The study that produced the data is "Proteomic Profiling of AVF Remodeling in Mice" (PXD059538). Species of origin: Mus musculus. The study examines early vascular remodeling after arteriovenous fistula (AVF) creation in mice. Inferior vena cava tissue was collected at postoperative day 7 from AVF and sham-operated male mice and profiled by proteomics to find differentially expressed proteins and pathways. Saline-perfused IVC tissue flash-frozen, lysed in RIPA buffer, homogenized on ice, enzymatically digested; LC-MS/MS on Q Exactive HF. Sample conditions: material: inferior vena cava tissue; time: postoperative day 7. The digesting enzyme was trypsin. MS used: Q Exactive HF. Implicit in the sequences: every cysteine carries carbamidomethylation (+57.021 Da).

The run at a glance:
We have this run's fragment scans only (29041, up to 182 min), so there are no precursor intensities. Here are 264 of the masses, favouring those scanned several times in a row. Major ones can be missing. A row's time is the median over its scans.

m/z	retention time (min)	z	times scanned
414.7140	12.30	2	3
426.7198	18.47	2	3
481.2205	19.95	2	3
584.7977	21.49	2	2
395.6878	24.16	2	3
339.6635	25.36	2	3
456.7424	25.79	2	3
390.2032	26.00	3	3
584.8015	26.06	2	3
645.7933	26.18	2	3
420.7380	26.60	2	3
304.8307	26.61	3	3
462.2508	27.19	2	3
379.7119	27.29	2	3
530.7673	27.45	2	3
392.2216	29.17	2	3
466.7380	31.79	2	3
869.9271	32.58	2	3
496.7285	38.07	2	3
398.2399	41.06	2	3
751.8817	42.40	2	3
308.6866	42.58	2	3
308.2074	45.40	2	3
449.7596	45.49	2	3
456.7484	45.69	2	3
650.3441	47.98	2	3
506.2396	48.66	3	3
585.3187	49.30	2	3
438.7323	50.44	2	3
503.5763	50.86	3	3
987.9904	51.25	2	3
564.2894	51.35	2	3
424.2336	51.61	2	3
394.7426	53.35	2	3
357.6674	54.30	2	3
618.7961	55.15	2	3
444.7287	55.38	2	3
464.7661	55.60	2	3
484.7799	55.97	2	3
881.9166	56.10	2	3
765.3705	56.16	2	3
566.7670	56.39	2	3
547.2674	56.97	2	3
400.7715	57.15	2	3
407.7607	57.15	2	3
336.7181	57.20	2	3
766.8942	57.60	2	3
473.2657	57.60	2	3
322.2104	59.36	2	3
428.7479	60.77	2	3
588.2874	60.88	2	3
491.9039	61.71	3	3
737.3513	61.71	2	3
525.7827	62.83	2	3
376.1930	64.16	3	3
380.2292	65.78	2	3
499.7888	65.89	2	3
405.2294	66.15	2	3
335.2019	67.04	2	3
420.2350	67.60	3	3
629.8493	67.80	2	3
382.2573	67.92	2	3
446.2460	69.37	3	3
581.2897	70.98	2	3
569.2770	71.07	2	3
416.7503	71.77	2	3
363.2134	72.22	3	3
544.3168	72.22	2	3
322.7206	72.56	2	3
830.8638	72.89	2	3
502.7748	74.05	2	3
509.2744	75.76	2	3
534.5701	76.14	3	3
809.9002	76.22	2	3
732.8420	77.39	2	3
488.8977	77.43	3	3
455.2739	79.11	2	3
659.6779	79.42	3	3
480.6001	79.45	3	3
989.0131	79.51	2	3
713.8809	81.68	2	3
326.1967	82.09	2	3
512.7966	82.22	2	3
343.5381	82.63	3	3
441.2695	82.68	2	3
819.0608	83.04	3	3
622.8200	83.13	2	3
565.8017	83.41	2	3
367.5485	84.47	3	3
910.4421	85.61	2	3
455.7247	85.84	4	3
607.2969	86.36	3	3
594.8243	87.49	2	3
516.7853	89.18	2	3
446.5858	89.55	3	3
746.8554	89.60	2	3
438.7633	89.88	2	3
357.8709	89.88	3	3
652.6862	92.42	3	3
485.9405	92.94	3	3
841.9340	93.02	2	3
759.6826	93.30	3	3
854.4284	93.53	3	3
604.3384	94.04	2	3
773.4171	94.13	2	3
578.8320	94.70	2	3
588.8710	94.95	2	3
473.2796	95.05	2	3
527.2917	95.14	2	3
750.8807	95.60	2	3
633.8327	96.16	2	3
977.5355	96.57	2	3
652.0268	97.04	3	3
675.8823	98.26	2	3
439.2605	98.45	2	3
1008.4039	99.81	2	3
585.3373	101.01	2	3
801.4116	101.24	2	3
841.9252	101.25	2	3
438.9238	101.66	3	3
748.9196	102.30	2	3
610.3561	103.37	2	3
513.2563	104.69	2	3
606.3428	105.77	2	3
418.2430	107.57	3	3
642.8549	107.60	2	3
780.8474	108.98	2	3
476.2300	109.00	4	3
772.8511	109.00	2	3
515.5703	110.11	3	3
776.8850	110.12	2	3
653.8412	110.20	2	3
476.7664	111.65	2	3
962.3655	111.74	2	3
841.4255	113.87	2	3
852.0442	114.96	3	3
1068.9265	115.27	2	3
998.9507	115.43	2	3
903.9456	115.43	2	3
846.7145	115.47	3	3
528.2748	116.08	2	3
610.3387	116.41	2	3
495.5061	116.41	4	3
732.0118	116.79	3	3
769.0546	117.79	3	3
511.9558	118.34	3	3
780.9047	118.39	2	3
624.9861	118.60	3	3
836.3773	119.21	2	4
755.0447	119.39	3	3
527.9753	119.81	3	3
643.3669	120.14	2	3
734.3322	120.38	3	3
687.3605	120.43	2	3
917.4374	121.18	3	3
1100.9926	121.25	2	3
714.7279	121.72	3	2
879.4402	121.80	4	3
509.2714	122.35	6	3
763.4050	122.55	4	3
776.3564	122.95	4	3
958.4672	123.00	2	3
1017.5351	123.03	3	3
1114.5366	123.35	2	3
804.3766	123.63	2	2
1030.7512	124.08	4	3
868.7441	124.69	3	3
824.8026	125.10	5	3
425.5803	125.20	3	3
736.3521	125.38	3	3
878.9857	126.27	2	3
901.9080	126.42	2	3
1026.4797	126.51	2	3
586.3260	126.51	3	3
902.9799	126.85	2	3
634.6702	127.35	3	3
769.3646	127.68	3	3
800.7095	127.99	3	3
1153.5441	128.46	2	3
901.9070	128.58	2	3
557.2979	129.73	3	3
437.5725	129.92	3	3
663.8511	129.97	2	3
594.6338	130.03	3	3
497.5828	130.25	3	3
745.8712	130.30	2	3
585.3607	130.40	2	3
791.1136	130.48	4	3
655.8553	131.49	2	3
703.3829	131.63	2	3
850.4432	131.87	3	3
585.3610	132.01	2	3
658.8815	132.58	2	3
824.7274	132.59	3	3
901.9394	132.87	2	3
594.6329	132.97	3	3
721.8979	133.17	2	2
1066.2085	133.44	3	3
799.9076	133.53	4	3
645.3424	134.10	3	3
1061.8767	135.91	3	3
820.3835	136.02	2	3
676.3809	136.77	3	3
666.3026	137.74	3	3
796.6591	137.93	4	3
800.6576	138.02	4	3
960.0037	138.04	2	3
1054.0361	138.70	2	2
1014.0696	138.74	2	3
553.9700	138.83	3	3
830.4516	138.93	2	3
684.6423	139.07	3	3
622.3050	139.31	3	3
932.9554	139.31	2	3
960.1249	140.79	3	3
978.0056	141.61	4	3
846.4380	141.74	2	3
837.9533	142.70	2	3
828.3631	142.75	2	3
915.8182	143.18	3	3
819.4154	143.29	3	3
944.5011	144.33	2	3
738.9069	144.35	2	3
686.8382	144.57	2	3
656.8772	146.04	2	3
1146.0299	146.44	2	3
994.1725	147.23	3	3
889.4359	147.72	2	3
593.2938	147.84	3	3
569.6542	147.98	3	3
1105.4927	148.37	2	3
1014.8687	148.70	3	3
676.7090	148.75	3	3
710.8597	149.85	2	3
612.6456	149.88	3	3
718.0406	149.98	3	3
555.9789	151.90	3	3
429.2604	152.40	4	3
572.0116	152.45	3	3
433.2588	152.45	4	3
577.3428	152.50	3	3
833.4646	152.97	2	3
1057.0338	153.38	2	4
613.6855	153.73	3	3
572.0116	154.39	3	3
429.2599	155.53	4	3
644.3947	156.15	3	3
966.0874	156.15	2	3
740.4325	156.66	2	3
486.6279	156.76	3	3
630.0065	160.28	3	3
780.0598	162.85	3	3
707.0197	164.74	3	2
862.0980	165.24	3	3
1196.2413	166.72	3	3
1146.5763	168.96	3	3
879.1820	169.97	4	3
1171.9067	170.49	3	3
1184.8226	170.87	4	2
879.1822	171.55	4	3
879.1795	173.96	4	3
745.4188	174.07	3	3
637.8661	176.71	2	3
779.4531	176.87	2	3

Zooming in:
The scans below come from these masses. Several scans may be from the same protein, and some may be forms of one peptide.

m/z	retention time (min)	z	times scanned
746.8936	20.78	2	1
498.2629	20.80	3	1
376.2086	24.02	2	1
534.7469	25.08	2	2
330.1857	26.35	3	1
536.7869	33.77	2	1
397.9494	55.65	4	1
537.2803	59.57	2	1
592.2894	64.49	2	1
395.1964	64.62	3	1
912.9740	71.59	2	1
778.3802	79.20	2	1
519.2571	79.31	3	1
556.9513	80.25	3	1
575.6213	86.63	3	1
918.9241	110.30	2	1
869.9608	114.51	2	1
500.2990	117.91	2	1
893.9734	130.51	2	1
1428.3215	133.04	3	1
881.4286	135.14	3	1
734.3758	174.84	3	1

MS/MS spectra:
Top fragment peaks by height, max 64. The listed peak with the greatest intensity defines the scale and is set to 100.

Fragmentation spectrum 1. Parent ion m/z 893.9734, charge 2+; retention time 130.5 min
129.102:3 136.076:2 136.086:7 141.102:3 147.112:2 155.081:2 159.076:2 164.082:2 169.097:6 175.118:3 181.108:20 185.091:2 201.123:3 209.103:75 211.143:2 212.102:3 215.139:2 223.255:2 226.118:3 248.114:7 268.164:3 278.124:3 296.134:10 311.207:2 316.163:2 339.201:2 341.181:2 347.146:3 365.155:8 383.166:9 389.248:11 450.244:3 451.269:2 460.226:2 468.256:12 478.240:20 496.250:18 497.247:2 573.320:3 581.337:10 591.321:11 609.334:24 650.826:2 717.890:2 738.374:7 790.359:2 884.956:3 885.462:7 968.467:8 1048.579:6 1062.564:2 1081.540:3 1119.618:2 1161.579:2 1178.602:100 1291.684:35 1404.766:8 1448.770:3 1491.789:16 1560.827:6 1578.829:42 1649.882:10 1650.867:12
Possible identities:
1) HASSILPITEFSDITR, almost certain, 99%
Peak assignments: 1178.60 = y10+ | 209.10 = b2+ | 1578.83 = y14+ | 1291.68 = y11+ | 609.33 = b6+ | 478.24 = b5-H2O+ | 181.11 = a2+ | 496.25 = b5+ | 1491.79 = y13+ | 468.26 = a5+ | 389.25 = y3+ | 1649.88 = y15+ | 296.13 = b3+ | 581.34 = a6+ | 383.17 = b4+ | 968.47 = y8+ | 365.16 = b4-H2O+ | 1404.77 = y12+ | 885.46 = parent-NH3++ | 738.37 = y6+ | 1560.83 = y14-H2O+ | 278.12 = b3-H2O+ | 175.12 = y1+ | 1081.54 = y9+ | 884.96 = parent-H2O++ | 201.12 = internal-SI | 1161.58 = y10-NH3+ | 211.14 = internal-LP | 215.14 = internal-IT | 159.08 = internal-AS

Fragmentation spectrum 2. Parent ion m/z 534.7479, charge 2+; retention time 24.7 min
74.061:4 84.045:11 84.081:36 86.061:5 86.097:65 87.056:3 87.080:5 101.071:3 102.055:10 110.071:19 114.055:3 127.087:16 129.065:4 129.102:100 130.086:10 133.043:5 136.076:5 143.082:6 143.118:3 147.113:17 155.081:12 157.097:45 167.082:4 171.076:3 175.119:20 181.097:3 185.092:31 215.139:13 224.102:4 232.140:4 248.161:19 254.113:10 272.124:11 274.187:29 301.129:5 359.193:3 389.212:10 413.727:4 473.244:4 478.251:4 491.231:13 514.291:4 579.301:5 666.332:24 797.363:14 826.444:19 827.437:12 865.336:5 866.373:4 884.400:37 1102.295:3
Possible identities:
1) SPSMSTTETK, almost certain, 99%
Peak assignments: 129.10 = y1-H2O+ | 157.10 = a2+ | 884.40 = y8+ | 84.08 = Imm-K-NH3 | 185.09 = b2+ | 666.33 = y6+ | 248.16 = y2+ | 147.11 = y1+ | 797.36 = y7+ | 491.23 = y9++ | 84.05 = Imm-E-H2O | 272.12 = b3+ | 102.06 = Imm-E | 130.09 = y1-NH3+ | 254.11 = b3-H2O+ | 579.30 = y5+ | 74.06 = Imm-T | 167.08 = b2-H2O+ | 478.25 = y4+ | 359.19 = y3-H2O+

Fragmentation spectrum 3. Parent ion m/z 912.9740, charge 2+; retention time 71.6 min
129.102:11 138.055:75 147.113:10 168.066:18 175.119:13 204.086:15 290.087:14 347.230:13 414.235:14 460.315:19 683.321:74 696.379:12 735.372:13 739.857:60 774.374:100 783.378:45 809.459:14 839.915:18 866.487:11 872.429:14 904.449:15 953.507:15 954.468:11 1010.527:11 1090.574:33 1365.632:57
Possible identities:
1) RAPSVANIGSHCDLSLK, almost certain, 99%
Peak assignments: 774.37 = b15-H2O++ | 683.32 = b13++ | 739.86 = b14++ | 1365.63 = b13+ | 783.38 = b15++ | 1090.57 = b11+ | 460.32 = y4+ | 839.92 = b16++ | 904.45 = parent-NH3++ | 953.51 = b10+ | 809.46 = b8+ | 872.43 = y7+ | 347.23 = y3+ | 735.37 = y6+ | 696.38 = b7+ | 866.49 = b9+ | 129.10 = y1-H2O+ | 147.11 = y1+

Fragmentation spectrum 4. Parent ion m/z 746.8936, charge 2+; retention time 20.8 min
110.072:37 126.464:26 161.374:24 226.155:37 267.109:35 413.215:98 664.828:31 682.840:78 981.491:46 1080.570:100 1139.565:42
Possible identities:
1) KPQSSEQPVVHEK, highly likely, 90%
Peak assignments: 1080.57 = b10+ | 413.22 = y3+ | 682.84 = y12++ | 981.49 = b9+ | 1139.57 = y10+ | 226.16 = b2+ | 110.07 = Imm-H | 267.11 = internal-HE | 664.83 = b12-H2O++

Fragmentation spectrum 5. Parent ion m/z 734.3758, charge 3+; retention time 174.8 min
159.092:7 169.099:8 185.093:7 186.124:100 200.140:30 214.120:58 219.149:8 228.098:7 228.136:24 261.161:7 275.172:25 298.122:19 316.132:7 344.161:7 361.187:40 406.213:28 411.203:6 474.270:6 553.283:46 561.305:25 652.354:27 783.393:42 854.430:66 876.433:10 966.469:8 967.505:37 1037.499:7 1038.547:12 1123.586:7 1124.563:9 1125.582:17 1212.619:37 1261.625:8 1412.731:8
Possible identities:
1) NVFLSPMSISSALAMVFMGAK, almost certain, 99%
Peak assignments: 186.12 = a2+ | 854.43 = y8+ | 214.12 = b2+ | 553.28 = y5+ | 783.39 = y7+ | 361.19 = b3+ | 967.51 = y9+ | 1212.62 = y12+ | 200.14 = y2-H2O+ | 406.21 = y4+ | 652.35 = y6+ | 275.17 = y3+ | 561.31 = b5+ | 298.12 = internal-SPM-H2O | 1125.58 = y11+ | 1038.55 = y10+ | 876.43 = b8+ | 1412.73 = y14+ | 344.16 = b3-NH3+ | 185.09 = internal-SP | 261.16 = internal-FL | 316.13 = internal-SPM | 474.27 = b4+

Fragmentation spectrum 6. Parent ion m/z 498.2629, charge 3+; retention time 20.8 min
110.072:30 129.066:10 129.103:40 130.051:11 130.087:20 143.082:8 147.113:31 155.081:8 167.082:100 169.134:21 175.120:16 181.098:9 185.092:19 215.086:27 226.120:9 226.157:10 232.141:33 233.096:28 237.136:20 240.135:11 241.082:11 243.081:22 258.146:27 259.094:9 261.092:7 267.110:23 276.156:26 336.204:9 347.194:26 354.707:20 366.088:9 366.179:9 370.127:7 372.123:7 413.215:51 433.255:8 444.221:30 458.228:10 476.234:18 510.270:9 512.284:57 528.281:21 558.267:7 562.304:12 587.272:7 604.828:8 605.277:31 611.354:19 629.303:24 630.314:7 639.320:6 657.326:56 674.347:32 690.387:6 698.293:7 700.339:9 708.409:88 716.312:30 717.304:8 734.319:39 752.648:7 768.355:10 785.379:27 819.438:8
Possible identities:
1) KPQSSEQPVVHEK, almost certain, 99%
Peak assignments: 708.41 = y6+ | 512.28 = y4+ | 657.33 = b6+ | 413.22 = y3+ | 129.10 = y1-H2O+ | 147.11 = y1+ | 110.07 = Imm-H | 785.38 = b7+ | 258.15 = y2-H2O+ | 276.16 = y2+ | 267.11 = internal-HE | 528.28 = b5+ | 130.09 = y1-NH3+ | 354.71 = y6++ | 237.14 = internal-VH | 611.35 = y5+ | 562.30 = internal-PVVHE | 226.16 = b2+ | 768.36 = b7-NH3+ | 336.20 = b3-H2O+ | 226.12 = internal-PQ | 510.27 = b5-H2O+ | 366.18 = internal-VHE | 819.44 = y7-NH3+ | 433.26 = internal-PVVH

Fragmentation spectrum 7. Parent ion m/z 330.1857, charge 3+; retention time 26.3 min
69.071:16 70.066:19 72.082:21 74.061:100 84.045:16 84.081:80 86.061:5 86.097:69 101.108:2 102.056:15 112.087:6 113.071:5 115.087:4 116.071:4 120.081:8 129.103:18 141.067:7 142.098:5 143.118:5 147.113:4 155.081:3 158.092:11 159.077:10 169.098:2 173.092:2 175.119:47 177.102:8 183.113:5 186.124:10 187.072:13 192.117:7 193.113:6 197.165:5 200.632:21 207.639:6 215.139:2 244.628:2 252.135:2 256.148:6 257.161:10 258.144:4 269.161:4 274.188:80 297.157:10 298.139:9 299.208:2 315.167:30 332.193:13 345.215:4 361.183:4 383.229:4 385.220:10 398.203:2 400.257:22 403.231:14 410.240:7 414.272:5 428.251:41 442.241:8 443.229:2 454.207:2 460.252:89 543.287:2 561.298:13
Possible identities:
1) KGEITGEVR, about even, 50%
2) KGELTGEVR, about even, 50%
The sequence fits with Ile and with Leu.
Peak assignments, assuming the first: 74.06 = Imm-T | 460.25 = y4+ | 84.08 = Imm-K-NH3 | 274.19 = y2+ | 86.10 = Imm-L/I | 175.12 = y1+ | 428.25 = b4+ | 315.17 = b3+ | 400.26 = a4+ | 72.08 = Imm-V | 84.05 = Imm-E-H2O | 102.06 = Imm-E | 403.23 = y3+ | 187.07 = internal-GE | 561.30 = y5+ | 158.09 = y1-NH3+ | 159.08 = internal-TG | 385.22 = y3-H2O+ | 186.12 = b2+ | 297.16 = b3-H2O+ | 257.16 = y2-NH3+ | 298.14 = b3-NH3+ | 442.24 = y4-H2O+ | 141.07 = internal-TG-H2O | 410.24 = b4-H2O+ | 193.11 = y3-H2O++ | 256.15 = b5-H2O++ | 112.09 = Imm-R-NH3 | 543.29 = y5-H2O+ | 101.11 = a1+ | 215.14 = internal-IT | 443.23 = y4-NH3+ | 169.10 = b2-NH3+

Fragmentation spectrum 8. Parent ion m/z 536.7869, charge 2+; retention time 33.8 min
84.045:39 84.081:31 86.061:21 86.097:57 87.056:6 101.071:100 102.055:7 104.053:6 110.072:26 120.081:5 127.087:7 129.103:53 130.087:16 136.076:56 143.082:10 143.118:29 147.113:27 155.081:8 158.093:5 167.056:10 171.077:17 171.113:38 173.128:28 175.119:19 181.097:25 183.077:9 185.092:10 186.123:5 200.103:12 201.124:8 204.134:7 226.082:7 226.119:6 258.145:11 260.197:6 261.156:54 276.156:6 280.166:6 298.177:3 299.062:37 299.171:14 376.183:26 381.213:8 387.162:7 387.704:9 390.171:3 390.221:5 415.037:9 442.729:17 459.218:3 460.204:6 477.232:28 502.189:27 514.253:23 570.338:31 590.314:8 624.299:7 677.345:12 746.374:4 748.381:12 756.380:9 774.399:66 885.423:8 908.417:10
Possible identities:
1) VAQPSITDNK, almost certain, 99%
Peak assignments: 101.07 = Imm-Q | 774.40 = y7+ | 86.10 = Imm-L/I | 261.16 = y2+ | 129.10 = y1-H2O+ | 84.05 = Imm-Q-NH3 | 171.11 = b2+ | 84.08 = Imm-K-NH3 | 143.12 = a2+ | 477.23 = y4+ | 147.11 = y1+ | 376.18 = y3+ | 514.25 = internal-PSITD | 442.73 = y8-H2O++ | 130.09 = y1-NH3+ | 299.17 = b3+ | 677.35 = y6+ | 387.70 = y7++ | 590.31 = y5+ | 460.20 = y4-NH3+ | 87.06 = Imm-N | 280.17 = internal-PSI-H2O | 298.18 = internal-PSI | 459.22 = y4-H2O+

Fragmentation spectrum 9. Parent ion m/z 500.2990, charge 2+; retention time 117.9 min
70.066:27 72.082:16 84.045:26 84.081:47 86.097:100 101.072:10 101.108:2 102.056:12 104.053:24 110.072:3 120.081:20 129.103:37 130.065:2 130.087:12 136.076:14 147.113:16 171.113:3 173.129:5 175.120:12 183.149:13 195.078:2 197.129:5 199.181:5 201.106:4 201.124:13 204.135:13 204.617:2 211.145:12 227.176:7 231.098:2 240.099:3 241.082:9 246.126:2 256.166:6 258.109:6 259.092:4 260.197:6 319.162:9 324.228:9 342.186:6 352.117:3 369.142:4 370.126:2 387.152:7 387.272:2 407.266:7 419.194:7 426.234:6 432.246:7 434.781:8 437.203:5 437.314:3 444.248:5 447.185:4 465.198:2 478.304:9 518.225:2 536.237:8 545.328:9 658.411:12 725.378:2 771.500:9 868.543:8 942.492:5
Possible identities:
1) MPLLLIDGK, almost certain, 99%
Peak assignments: 86.10 = Imm-L/I | 84.08 = Imm-K-NH3 | 129.10 = y1-H2O+ | 70.07 = Imm-P | 104.05 = Imm-M | 147.11 = y1+ | 204.14 = y2+ | 183.15 = internal-PL-CO | 658.41 = y6+ | 211.15 = internal-PL | 130.09 = y1-NH3+ | 545.33 = y5+ | 319.16 = y3+ | 771.50 = y7+ | 324.23 = internal-PLL | 868.54 = y8+ | 434.78 = y8++ | 432.25 = y4+ | 227.18 = internal-LL | 342.19 = b3+ | 199.18 = internal-LL-CO | 201.11 = a2+ | 437.31 = internal-PLLL | 101.11 = Imm-K

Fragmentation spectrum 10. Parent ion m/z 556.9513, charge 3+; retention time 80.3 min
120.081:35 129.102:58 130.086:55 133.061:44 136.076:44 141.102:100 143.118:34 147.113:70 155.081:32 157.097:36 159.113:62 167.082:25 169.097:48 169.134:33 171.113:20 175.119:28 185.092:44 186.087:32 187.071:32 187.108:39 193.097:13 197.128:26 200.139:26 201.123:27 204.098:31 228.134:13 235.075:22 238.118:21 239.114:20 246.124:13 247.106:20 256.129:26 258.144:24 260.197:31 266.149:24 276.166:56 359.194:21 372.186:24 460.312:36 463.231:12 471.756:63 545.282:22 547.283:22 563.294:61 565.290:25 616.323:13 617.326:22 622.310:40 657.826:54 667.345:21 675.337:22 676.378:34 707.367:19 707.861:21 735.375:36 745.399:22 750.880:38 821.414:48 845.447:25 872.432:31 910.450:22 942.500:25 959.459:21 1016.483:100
Against scan 3, the neutral mass is about 156.10 Da lighter. Recurring here: scan 3's y1+, y4+, y6+ and y7+.
Possible identities:
1) APSVANIGSHCDLSLK, almost certain, 99%
Peak assignments: 141.10 = a2+ | 1016.48 = y9+ | 147.11 = y1+ | 129.10 = y1-H2O+ | 130.09 = y1-NH3+ | 657.83 = y12++ | 169.10 = b2+ | 622.31 = y11++ | 750.88 = y14++ | 735.38 = y6+ | 460.31 = y4+ | 260.20 = y2+ | 872.43 = y7+ | 256.13 = b3+ | 565.29 = y10++ | 258.14 = internal-SVA | 372.19 = internal-SVAN | 238.12 = b3-H2O+ | 959.46 = y8+ | 707.37 = y13++ | 228.13 = a3+

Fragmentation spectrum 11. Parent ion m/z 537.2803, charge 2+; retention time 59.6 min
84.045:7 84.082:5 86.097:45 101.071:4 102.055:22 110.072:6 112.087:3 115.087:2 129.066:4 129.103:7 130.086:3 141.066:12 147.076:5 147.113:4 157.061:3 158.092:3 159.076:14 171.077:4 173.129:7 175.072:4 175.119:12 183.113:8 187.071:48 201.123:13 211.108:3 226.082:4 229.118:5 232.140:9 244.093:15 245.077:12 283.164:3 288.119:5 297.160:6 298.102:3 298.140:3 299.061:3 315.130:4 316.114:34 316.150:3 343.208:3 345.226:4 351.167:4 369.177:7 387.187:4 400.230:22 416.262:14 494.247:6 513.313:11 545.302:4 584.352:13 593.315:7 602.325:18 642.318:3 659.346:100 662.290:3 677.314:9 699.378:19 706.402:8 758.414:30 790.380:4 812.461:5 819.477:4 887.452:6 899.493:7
Possible identities:
1) SSSLDALGPAR, highly likely, 90%
Peak assignments: 86.10 = Imm-L/I | 400.23 = y4+ | 699.38 = y7+ | 244.09 = b3-H2O+ | 584.35 = y6+ | 175.12 = y1+ | 513.31 = y5+ | 899.49 = y9+ | 812.46 = y8+ | 147.08 = a2+ | 175.07 = b2+ | 387.19 = internal-SLDA | 157.06 = b2-H2O+ | 298.14 = internal-SLD-H2O | 316.15 = internal-SLD | 343.21 = y3+ | 158.09 = y1-NH3+ | 112.09 = Imm-R-NH3

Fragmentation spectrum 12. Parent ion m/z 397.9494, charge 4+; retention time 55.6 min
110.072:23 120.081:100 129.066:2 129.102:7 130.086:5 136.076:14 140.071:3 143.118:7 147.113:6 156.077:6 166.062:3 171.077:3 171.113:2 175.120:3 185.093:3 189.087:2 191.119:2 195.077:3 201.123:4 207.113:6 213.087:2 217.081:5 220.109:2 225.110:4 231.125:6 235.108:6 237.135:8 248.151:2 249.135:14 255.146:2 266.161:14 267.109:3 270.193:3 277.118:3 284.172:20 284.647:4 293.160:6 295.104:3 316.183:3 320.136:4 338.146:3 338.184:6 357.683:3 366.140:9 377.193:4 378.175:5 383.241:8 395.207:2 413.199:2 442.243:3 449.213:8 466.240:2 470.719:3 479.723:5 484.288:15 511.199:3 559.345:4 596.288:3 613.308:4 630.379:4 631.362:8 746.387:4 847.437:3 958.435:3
Possible identities:
1) KHEAFETDFTVHK, almost certain, 99%
Peak assignments: 120.08 = Imm-F | 110.07 = Imm-H | 284.17 = y2+ | 484.29 = y4+ | 266.16 = b2+ | 249.14 = b2-NH3+ | 449.21 = b4-NH3+ | 237.14 = internal-VH | 631.36 = y5+ | 383.24 = y3+ | 129.10 = y1-H2O+ | 147.11 = y1+ | 338.18 = internal-TVH | 130.09 = y1-NH3+ | 378.18 = b3-NH3+ | 217.08 = internal-TD | 479.72 = b8++ | 320.14 = internal-HEA-H2O | 746.39 = y6+ | 201.12 = internal-TV | 377.19 = b3-H2O+ | 225.11 = b4-NH3++ | 613.31 = b5+ | 277.12 = internal-FE | 958.44 = b8+ | 470.72 = b8-H2O++ | 267.11 = internal-HE | 847.44 = y7+ | 596.29 = b5-NH3+ | 338.15 = internal-HEA | 316.18 = y5++ | 189.09 = internal-TD-CO | 395.21 = b3+ | 466.24 = b4+ | 413.20 = b7-H2O++ | 248.15 = b2-H2O+

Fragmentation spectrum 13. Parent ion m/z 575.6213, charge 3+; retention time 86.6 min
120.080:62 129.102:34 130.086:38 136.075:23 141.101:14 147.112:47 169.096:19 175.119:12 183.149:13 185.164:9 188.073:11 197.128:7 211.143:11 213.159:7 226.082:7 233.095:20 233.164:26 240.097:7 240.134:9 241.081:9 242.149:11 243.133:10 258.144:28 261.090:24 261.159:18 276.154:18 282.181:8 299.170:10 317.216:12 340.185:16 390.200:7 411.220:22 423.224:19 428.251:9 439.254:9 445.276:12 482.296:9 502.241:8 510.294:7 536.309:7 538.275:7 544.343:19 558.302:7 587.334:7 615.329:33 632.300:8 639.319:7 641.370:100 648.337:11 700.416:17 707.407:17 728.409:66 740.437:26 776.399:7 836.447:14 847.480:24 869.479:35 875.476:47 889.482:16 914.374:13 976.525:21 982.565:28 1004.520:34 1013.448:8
Possible identities:
1) FLENQEQEYVQAVK, almost certain, 99%
Peak assignments: 120.08 = Imm-F | 147.11 = y1+ | 130.09 = y1-NH3+ | 129.10 = y1-H2O+ | 233.16 = a2+ | 136.08 = Imm-Y | 544.34 = y5+ | 261.16 = b2+ | 707.41 = y6+ | 836.45 = y7+ | 445.28 = y4+ | 317.22 = y3+ | 299.17 = internal-VQA | 428.25 = y4-NH3+ | 632.30 = b5+ | 390.20 = b3+ | 538.28 = y9-H2O++

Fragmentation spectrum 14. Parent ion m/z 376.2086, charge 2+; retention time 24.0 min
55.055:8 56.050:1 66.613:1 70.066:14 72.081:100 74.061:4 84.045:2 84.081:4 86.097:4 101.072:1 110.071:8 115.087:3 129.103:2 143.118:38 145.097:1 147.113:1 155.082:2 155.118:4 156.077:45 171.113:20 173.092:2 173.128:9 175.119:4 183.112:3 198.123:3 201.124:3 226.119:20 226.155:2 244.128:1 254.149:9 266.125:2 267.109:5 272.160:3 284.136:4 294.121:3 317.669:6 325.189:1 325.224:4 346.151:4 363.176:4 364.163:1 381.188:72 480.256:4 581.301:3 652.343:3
Possible identities:
1) VATVPQH, almost certain, 99%
Peak assignments: 72.08 = Imm-V | 381.19 = y3+ | 156.08 = y1+ | 143.12 = a2+ | 226.12 = internal-PQ | 171.11 = b2+ | 70.07 = Imm-P | 173.13 = internal-TV-CO | 254.15 = b3-H2O+ | 110.07 = Imm-H | 317.67 = y6-H2O++ | 267.11 = y2-NH3+ | 480.26 = y4+ | 363.18 = y3-H2O+ | 74.06 = Imm-T | 284.14 = y2+ | 652.34 = y6+ | 581.30 = y5+ | 198.12 = internal-PQ-CO | 272.16 = b3+ | 183.11 = internal-TV-H2O | 201.12 = internal-TV | 266.13 = y2-H2O+ | 173.09 = internal-AT | 84.05 = Imm-Q-NH3 | 155.08 = internal-AT-H2O | 364.16 = y3-NH3+ | 101.07 = Imm-Q | 145.10 = internal-AT-CO | 325.19 = internal-VPQ

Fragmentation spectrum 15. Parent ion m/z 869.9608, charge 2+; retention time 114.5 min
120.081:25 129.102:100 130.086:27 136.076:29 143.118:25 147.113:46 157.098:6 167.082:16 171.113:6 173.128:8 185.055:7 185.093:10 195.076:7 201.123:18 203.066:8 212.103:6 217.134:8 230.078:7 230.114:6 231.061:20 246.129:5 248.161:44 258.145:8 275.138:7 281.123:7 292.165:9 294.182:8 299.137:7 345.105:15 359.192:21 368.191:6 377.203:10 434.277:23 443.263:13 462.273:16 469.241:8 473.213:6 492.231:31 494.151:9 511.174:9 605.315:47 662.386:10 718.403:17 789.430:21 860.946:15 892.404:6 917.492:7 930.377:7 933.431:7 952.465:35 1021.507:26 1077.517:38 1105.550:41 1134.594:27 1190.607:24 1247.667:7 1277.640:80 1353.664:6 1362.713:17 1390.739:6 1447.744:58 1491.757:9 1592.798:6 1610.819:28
Possible identities:
1) KYGISLCQAILDETK, highly likely, 90%
Peak assignments: 129.10 = y1-H2O+ | 1277.64 = y11+ | 1447.74 = y13+ | 605.32 = y5+ | 147.11 = y1+ | 248.16 = y2+ | 1077.52 = y9+ | 492.23 = y4+ | 136.08 = Imm-Y | 1610.82 = y14+ | 130.09 = y1-NH3+ | 1134.59 = b10+ | 1021.51 = b9+ | 143.12 = internal-GI-CO | 1190.61 = y10+ | 434.28 = a4+ | 359.19 = y3-H2O+ | 789.43 = y7+ | 201.12 = internal-IS | 1362.71 = b12+ | 718.40 = y6+ | 462.27 = b4+ | 860.95 = parent-H2O++ | 662.39 = b6+ | 377.20 = y3+ | 1491.76 = b13+ | 292.17 = b2+ | 173.13 = internal-IS-CO | 258.15 = internal-GIS | 917.49 = y8+ | 275.14 = b2-NH3+ | 1247.67 = b11+ | 1390.74 = y12+ | 1592.80 = b14+ | 171.11 = internal-GI

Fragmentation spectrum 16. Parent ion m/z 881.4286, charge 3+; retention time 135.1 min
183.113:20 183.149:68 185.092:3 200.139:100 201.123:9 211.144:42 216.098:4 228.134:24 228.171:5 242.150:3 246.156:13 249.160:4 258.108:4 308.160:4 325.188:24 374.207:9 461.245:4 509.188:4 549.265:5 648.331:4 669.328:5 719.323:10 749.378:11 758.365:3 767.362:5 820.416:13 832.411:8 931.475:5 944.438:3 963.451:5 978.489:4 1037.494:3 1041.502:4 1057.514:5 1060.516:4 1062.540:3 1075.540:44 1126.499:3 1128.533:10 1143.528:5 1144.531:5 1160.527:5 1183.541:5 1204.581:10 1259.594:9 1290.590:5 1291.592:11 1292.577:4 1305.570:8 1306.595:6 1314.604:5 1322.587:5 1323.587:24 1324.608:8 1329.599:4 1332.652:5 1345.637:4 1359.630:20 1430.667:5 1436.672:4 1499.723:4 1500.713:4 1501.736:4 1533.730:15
Possible identities:
1) SQMEFSISSLSIQEPSAATVTSDAR, highly likely, 90%
Peak assignments: 1075.54 = y11+ | 246.16 = y2+ | 820.42 = y8+ | 749.38 = y7+ | 1204.58 = y12+ | 1332.65 = y13+ | 549.27 = y5+ | 978.49 = y10+ | 216.10 = b2+ | 648.33 = y6+ | 758.37 = y15-NH3++

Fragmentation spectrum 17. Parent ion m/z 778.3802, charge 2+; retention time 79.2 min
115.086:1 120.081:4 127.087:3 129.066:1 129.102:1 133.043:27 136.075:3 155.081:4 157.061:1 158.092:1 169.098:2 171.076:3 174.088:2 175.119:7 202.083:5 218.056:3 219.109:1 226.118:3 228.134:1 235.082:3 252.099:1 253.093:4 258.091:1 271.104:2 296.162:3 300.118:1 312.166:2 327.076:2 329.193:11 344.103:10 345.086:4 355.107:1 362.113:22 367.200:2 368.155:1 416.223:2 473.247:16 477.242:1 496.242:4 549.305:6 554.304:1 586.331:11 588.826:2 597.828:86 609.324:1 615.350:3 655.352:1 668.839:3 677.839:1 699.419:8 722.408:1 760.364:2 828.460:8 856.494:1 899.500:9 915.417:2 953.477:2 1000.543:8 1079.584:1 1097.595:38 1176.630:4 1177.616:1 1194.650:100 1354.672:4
Possible identities:
1) NSCPPTAELLGSPGR, almost certain, 99%
Peak assignments: 1194.65 = y12+ | 597.83 = y12++ | 1097.60 = y11+ | 133.04 = Imm-C(cam) | 362.11 = b3+ | 473.25 = y5+ | 329.19 = y3+ | 586.33 = y6+ | 344.10 = b3-H2O+ | 899.50 = y9+ | 828.46 = y8+ | 699.42 = y7+ | 1000.54 = y10+ | 175.12 = y1+ | 549.31 = y11++ | 202.08 = b2+ | 496.24 = internal-PPTAE | 345.09 = b3-NH3+ | 155.08 = internal-PG | 1176.63 = y12-H2O+ | 1354.67 = y13+ | 296.16 = internal-PPT | 668.84 = y13-H2O++ | 127.09 = internal-PG-CO | 312.17 = y3-NH3+ | 588.83 = y12-H2O++ | 416.22 = y4+ | 174.09 = a2+ | 367.20 = internal-PPTA | 1177.62 = y12-NH3+ | 677.84 = y13++ | 609.32 = internal-PPTAEL | 1079.58 = y11-H2O+ | 258.09 = internal-CP | 158.09 = y1-NH3+

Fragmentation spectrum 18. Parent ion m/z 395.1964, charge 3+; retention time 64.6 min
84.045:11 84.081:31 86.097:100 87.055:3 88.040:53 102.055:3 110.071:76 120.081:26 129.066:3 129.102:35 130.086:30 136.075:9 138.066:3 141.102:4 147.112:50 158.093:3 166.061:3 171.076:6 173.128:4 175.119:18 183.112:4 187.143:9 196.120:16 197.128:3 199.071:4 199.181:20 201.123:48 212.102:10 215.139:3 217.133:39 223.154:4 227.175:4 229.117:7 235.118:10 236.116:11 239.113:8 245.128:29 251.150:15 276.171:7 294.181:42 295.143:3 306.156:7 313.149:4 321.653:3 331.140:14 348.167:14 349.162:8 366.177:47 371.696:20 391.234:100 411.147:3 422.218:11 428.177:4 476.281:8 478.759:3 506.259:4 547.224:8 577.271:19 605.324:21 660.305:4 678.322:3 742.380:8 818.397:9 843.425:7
Possible identities:
1) DLHPNTDPFK, almost certain, 99%
Peak assignments: 391.23 = y3+ | 86.10 = Imm-L/I | 110.07 = Imm-H | 88.04 = a1+ | 147.11 = y1+ | 201.12 = a2+ | 366.18 = b3+ | 294.18 = y2+ | 217.13 = internal-PF-CO | 129.10 = y1-H2O+ | 84.08 = Imm-K-NH3 | 130.09 = y1-NH3+ | 245.13 = internal-PF | 120.08 = Imm-F | 577.27 = b5+ | 196.12 = y3++ | 251.15 = internal-LH | 348.17 = b3-H2O+ | 235.12 = internal-HP | 212.10 = internal-PN | 818.40 = y7+ | 349.16 = internal-HPN | 276.17 = y2-H2O+ | 229.12 = b2+ | 506.26 = y4+ | 428.18 = internal-PNTD | 660.31 = b6-H2O+ | 223.15 = internal-LH-CO | 313.15 = internal-PNT | 678.32 = b6+ | 87.06 = Imm-N

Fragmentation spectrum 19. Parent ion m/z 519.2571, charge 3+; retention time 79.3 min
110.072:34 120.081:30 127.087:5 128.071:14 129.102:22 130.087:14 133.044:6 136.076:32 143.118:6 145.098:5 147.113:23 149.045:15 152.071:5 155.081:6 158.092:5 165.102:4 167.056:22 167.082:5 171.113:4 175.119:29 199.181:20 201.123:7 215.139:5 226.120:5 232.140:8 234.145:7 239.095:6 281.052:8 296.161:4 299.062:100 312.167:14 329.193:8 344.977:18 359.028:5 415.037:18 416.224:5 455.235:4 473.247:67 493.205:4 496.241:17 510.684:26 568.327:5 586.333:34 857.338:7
Same neutral mass as scan 17, at another charge and at about the same time. The peaks in common include that scan's y1+, y3+, y4+, y5+ and y6+.
Possible identities:
1) NSCPPTAELLGSPGR, almost certain, 99%
Peak assignments: 473.25 = y5+ | 586.33 = y6+ | 175.12 = y1+ | 496.24 = internal-PPTAE | 312.17 = y3-NH3+ | 232.14 = y2+ | 329.19 = y3+ | 857.34 = b8+ | 133.04 = Imm-C(cam) | 568.33 = y6-H2O+ | 416.22 = y4+ | 158.09 = y1-NH3+ | 165.10 = y3++ | 296.16 = internal-PPT | 455.24 = y5-H2O+

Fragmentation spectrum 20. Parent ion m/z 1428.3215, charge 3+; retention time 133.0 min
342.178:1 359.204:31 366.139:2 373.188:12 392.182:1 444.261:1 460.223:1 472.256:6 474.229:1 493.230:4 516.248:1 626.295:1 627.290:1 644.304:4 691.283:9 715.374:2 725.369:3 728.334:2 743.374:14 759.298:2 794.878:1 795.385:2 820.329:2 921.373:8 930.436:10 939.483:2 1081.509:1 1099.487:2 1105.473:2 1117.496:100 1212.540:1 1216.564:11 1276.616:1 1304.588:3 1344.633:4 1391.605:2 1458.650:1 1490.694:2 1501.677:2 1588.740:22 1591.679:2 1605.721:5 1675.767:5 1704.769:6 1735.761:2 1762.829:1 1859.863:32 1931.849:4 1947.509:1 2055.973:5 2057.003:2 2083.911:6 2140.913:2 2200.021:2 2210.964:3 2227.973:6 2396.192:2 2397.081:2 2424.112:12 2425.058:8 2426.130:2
Possible identities:
1) VEYTPYEEGVHSVDVTYDGSPVPSSPFQVPVTEGCDPSR, almost certain, 99%
Peak assignments: 1117.50 = y10+ | 1859.86 = y17+ | 359.20 = y3+ | 1588.74 = y14+ | 2424.11 = b22+ | 373.19 = internal-PFQ | 1216.56 = y11+ | 930.44 = y17++ | 691.28 = y6+ | 921.37 = y8+ | 472.26 = internal-PFQV | 1704.77 = b15+ | 2083.91 = b18+ | 2227.97 = b20+ | 2055.97 = y19+ | 1605.72 = b14+ | 1675.77 = y15+ | 1344.63 = y12+ | 493.23 = b4+ | 644.30 = internal-PSSPFQ | 1304.59 = b11+ | 2200.02 = y21+ | 1490.69 = b13+ | 1105.47 = b20-H2O++ | 1099.49 = y10-H2O+ | 2140.91 = b19+ | 1391.61 = b12+ | 795.39 = y14++ iso1 | 820.33 = y7+ | 1762.83 = y16+ | 392.18 = b3+ | 1212.54 = b22++ | 460.22 = internal-SPFQ | 794.88 = y14++ | 474.23 = y4+ | 516.25 = internal-PSSPF | 342.18 = y3-NH3+

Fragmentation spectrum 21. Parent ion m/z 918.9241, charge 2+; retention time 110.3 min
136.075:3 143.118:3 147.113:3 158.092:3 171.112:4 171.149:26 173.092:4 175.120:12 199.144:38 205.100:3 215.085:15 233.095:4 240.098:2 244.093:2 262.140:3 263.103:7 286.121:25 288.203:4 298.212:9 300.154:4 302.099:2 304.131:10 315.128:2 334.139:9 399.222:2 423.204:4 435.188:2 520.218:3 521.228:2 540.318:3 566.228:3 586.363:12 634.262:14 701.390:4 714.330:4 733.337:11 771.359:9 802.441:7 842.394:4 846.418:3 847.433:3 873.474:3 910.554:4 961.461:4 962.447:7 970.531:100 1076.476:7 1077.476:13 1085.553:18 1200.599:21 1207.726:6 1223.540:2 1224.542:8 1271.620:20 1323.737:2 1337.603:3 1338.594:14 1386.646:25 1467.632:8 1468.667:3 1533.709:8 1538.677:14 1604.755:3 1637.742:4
Possible identities:
1) MTAFDADDPATDNALLR, almost certain, 99%
Peak assignments: 970.53 = y9+ | 1386.65 = y13+ | 286.12 = b3-H2O+ | 1200.60 = y11+ | 1271.62 = y12+ | 1085.55 = y10+ | 215.09 = b2-H2O+ | 175.12 = y1+ | 586.36 = y5+ | 304.13 = b3+ | 334.14 = internal-AFD | 1533.71 = y14+ | 263.10 = internal-FD | 802.44 = y7+ | 701.39 = y6+ | 173.09 = internal-TA | 288.20 = y2+ | 233.10 = b2+ | 873.47 = y8+ | 205.10 = a2+ | 1604.76 = y15+ | 566.23 = b5+ | 158.09 = y1-NH3+ | 435.19 = internal-TAFD | 302.10 = internal-DAD
Probable co-eluting peptide: VVVAENFDDIVNEEDK [z=2] - 147.11 = y1+ | 199.14 = b2+ | 262.14 = y2+ | 298.21 = b3+ | 634.26 = y5+ | 733.34 = y6+ | 846.42 = y7+ | 1076.48 = y9+ | 1223.54 = y10+

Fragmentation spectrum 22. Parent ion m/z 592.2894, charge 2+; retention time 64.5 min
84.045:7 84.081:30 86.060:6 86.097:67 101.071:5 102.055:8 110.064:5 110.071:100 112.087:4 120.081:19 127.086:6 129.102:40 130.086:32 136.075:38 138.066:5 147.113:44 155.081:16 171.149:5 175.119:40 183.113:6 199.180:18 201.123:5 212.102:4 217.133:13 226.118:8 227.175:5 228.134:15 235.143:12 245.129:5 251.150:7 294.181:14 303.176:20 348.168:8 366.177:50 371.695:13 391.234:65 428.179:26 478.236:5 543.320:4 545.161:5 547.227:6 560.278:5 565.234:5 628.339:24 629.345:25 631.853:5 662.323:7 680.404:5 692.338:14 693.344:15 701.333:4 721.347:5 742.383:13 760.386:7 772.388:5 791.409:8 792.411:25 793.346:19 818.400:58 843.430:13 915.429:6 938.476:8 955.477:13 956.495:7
Same neutral mass as scan 18, at another charge and at about the same time. The peaks in common include that scan's b3+, y1+, y2+, y3+ and y7+.
Possible identities:
1) DLHPNTDPFK, almost certain, 99%
Peak assignments: 110.07 = Imm-H | 86.10 = Imm-L/I | 391.23 = y3+ | 818.40 = y7+ | 366.18 = b3+ | 147.11 = y1+ | 129.10 = y1-H2O+ | 130.09 = y1-NH3+ | 84.08 = Imm-K-NH3 | 428.18 = internal-PNTD | 793.35 = b7+ | 120.08 = Imm-F | 294.18 = y2+ | 217.13 = internal-PF-CO | 348.17 = b3-H2O+ | 251.15 = internal-LH | 245.13 = internal-PF | 201.12 = a2+ | 478.24 = y8++ | 721.35 = y6+ | 212.10 = internal-PN

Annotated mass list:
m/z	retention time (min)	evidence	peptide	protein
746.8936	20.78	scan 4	KPQSSEQPVVHEK	Cast
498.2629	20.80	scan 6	KPQSSEQPVVHEK	Cast
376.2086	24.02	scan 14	VATVPQH	Flna
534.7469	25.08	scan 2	SPSMSTTETK	Cast
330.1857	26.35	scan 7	KGEITGEVR (I or L uncertain)	Flna (or a close relative)
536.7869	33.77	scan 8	VAQPSITDNK	Flna
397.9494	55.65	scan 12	KHEAFETDFTVHK	Sptan1
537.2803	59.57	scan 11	SSSLDALGPAR	Uncharacterized protein C1orf198 homolog (Q8C3W1)
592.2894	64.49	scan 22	DLHPNTDPFK	Cdh13
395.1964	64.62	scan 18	DLHPNTDPFK	Cdh13
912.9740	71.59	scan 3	RAPSVANIGSHCDLSLK	Flna
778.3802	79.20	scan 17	NSCPPTAELLGSPGR	Gpx3
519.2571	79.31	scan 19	NSCPPTAELLGSPGR	Gpx3
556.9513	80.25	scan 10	APSVANIGSHCDLSLK	Flna
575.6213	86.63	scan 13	FLENQEQEYVQAVK	Anxa1
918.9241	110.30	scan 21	MTAFDADDPATDNALLR	Cdh13
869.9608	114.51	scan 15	KYGISLCQAILDETK	Anxa1
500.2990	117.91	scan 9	MPLLLIDGK	Lcp2
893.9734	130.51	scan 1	HASSILPITEFSDITR	Tmpo
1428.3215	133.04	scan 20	VEYTPYEEGVHSVDVTYDGSPVPSSPFQVPVTEGCDPSR	Flna
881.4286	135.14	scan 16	SQMEFSISSLSIQEPSAATVTSDAR	Uncharacterized protein C1orf198 homolog (Q8C3W1)
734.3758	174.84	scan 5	NVFLSPMSISSALAMVFMGAK	Serpinb6

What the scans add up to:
- Scans 2, 4 and 6: 2 peptides of Calpastatin (Cast, P51125). These scans cover residues 81-90 and 117-129 of its 788 residues.
- Scans 3, 7, 8, 10, 14 and 20: 6 peptides of Filamin-A (Flna, Q8BTM8). These scans cover residues 1319-1357, 1801-1809, 1815-1824, 2149-2165 and 2541-2547 of its 2647 residues. 1 of the peptides could also come from a close relative.
- Scans 11 and 16: 2 peptides of Uncharacterized protein C1orf198 homolog (Q8C3W1). These scans cover residues 130-154 and 174-184 of its 322 residues.
- Scans 13 and 15: 2 peptides of Annexin A1 (Anxa1, P10107). These scans cover residues 13-26 and 318-332 of its 346 residues.
- Scans 18, 21 and 22: 2 peptides of Cadherin-13 (Cdh13, Q9WTR5). These scans cover residues 267-283 and 610-619 of its 714 residues.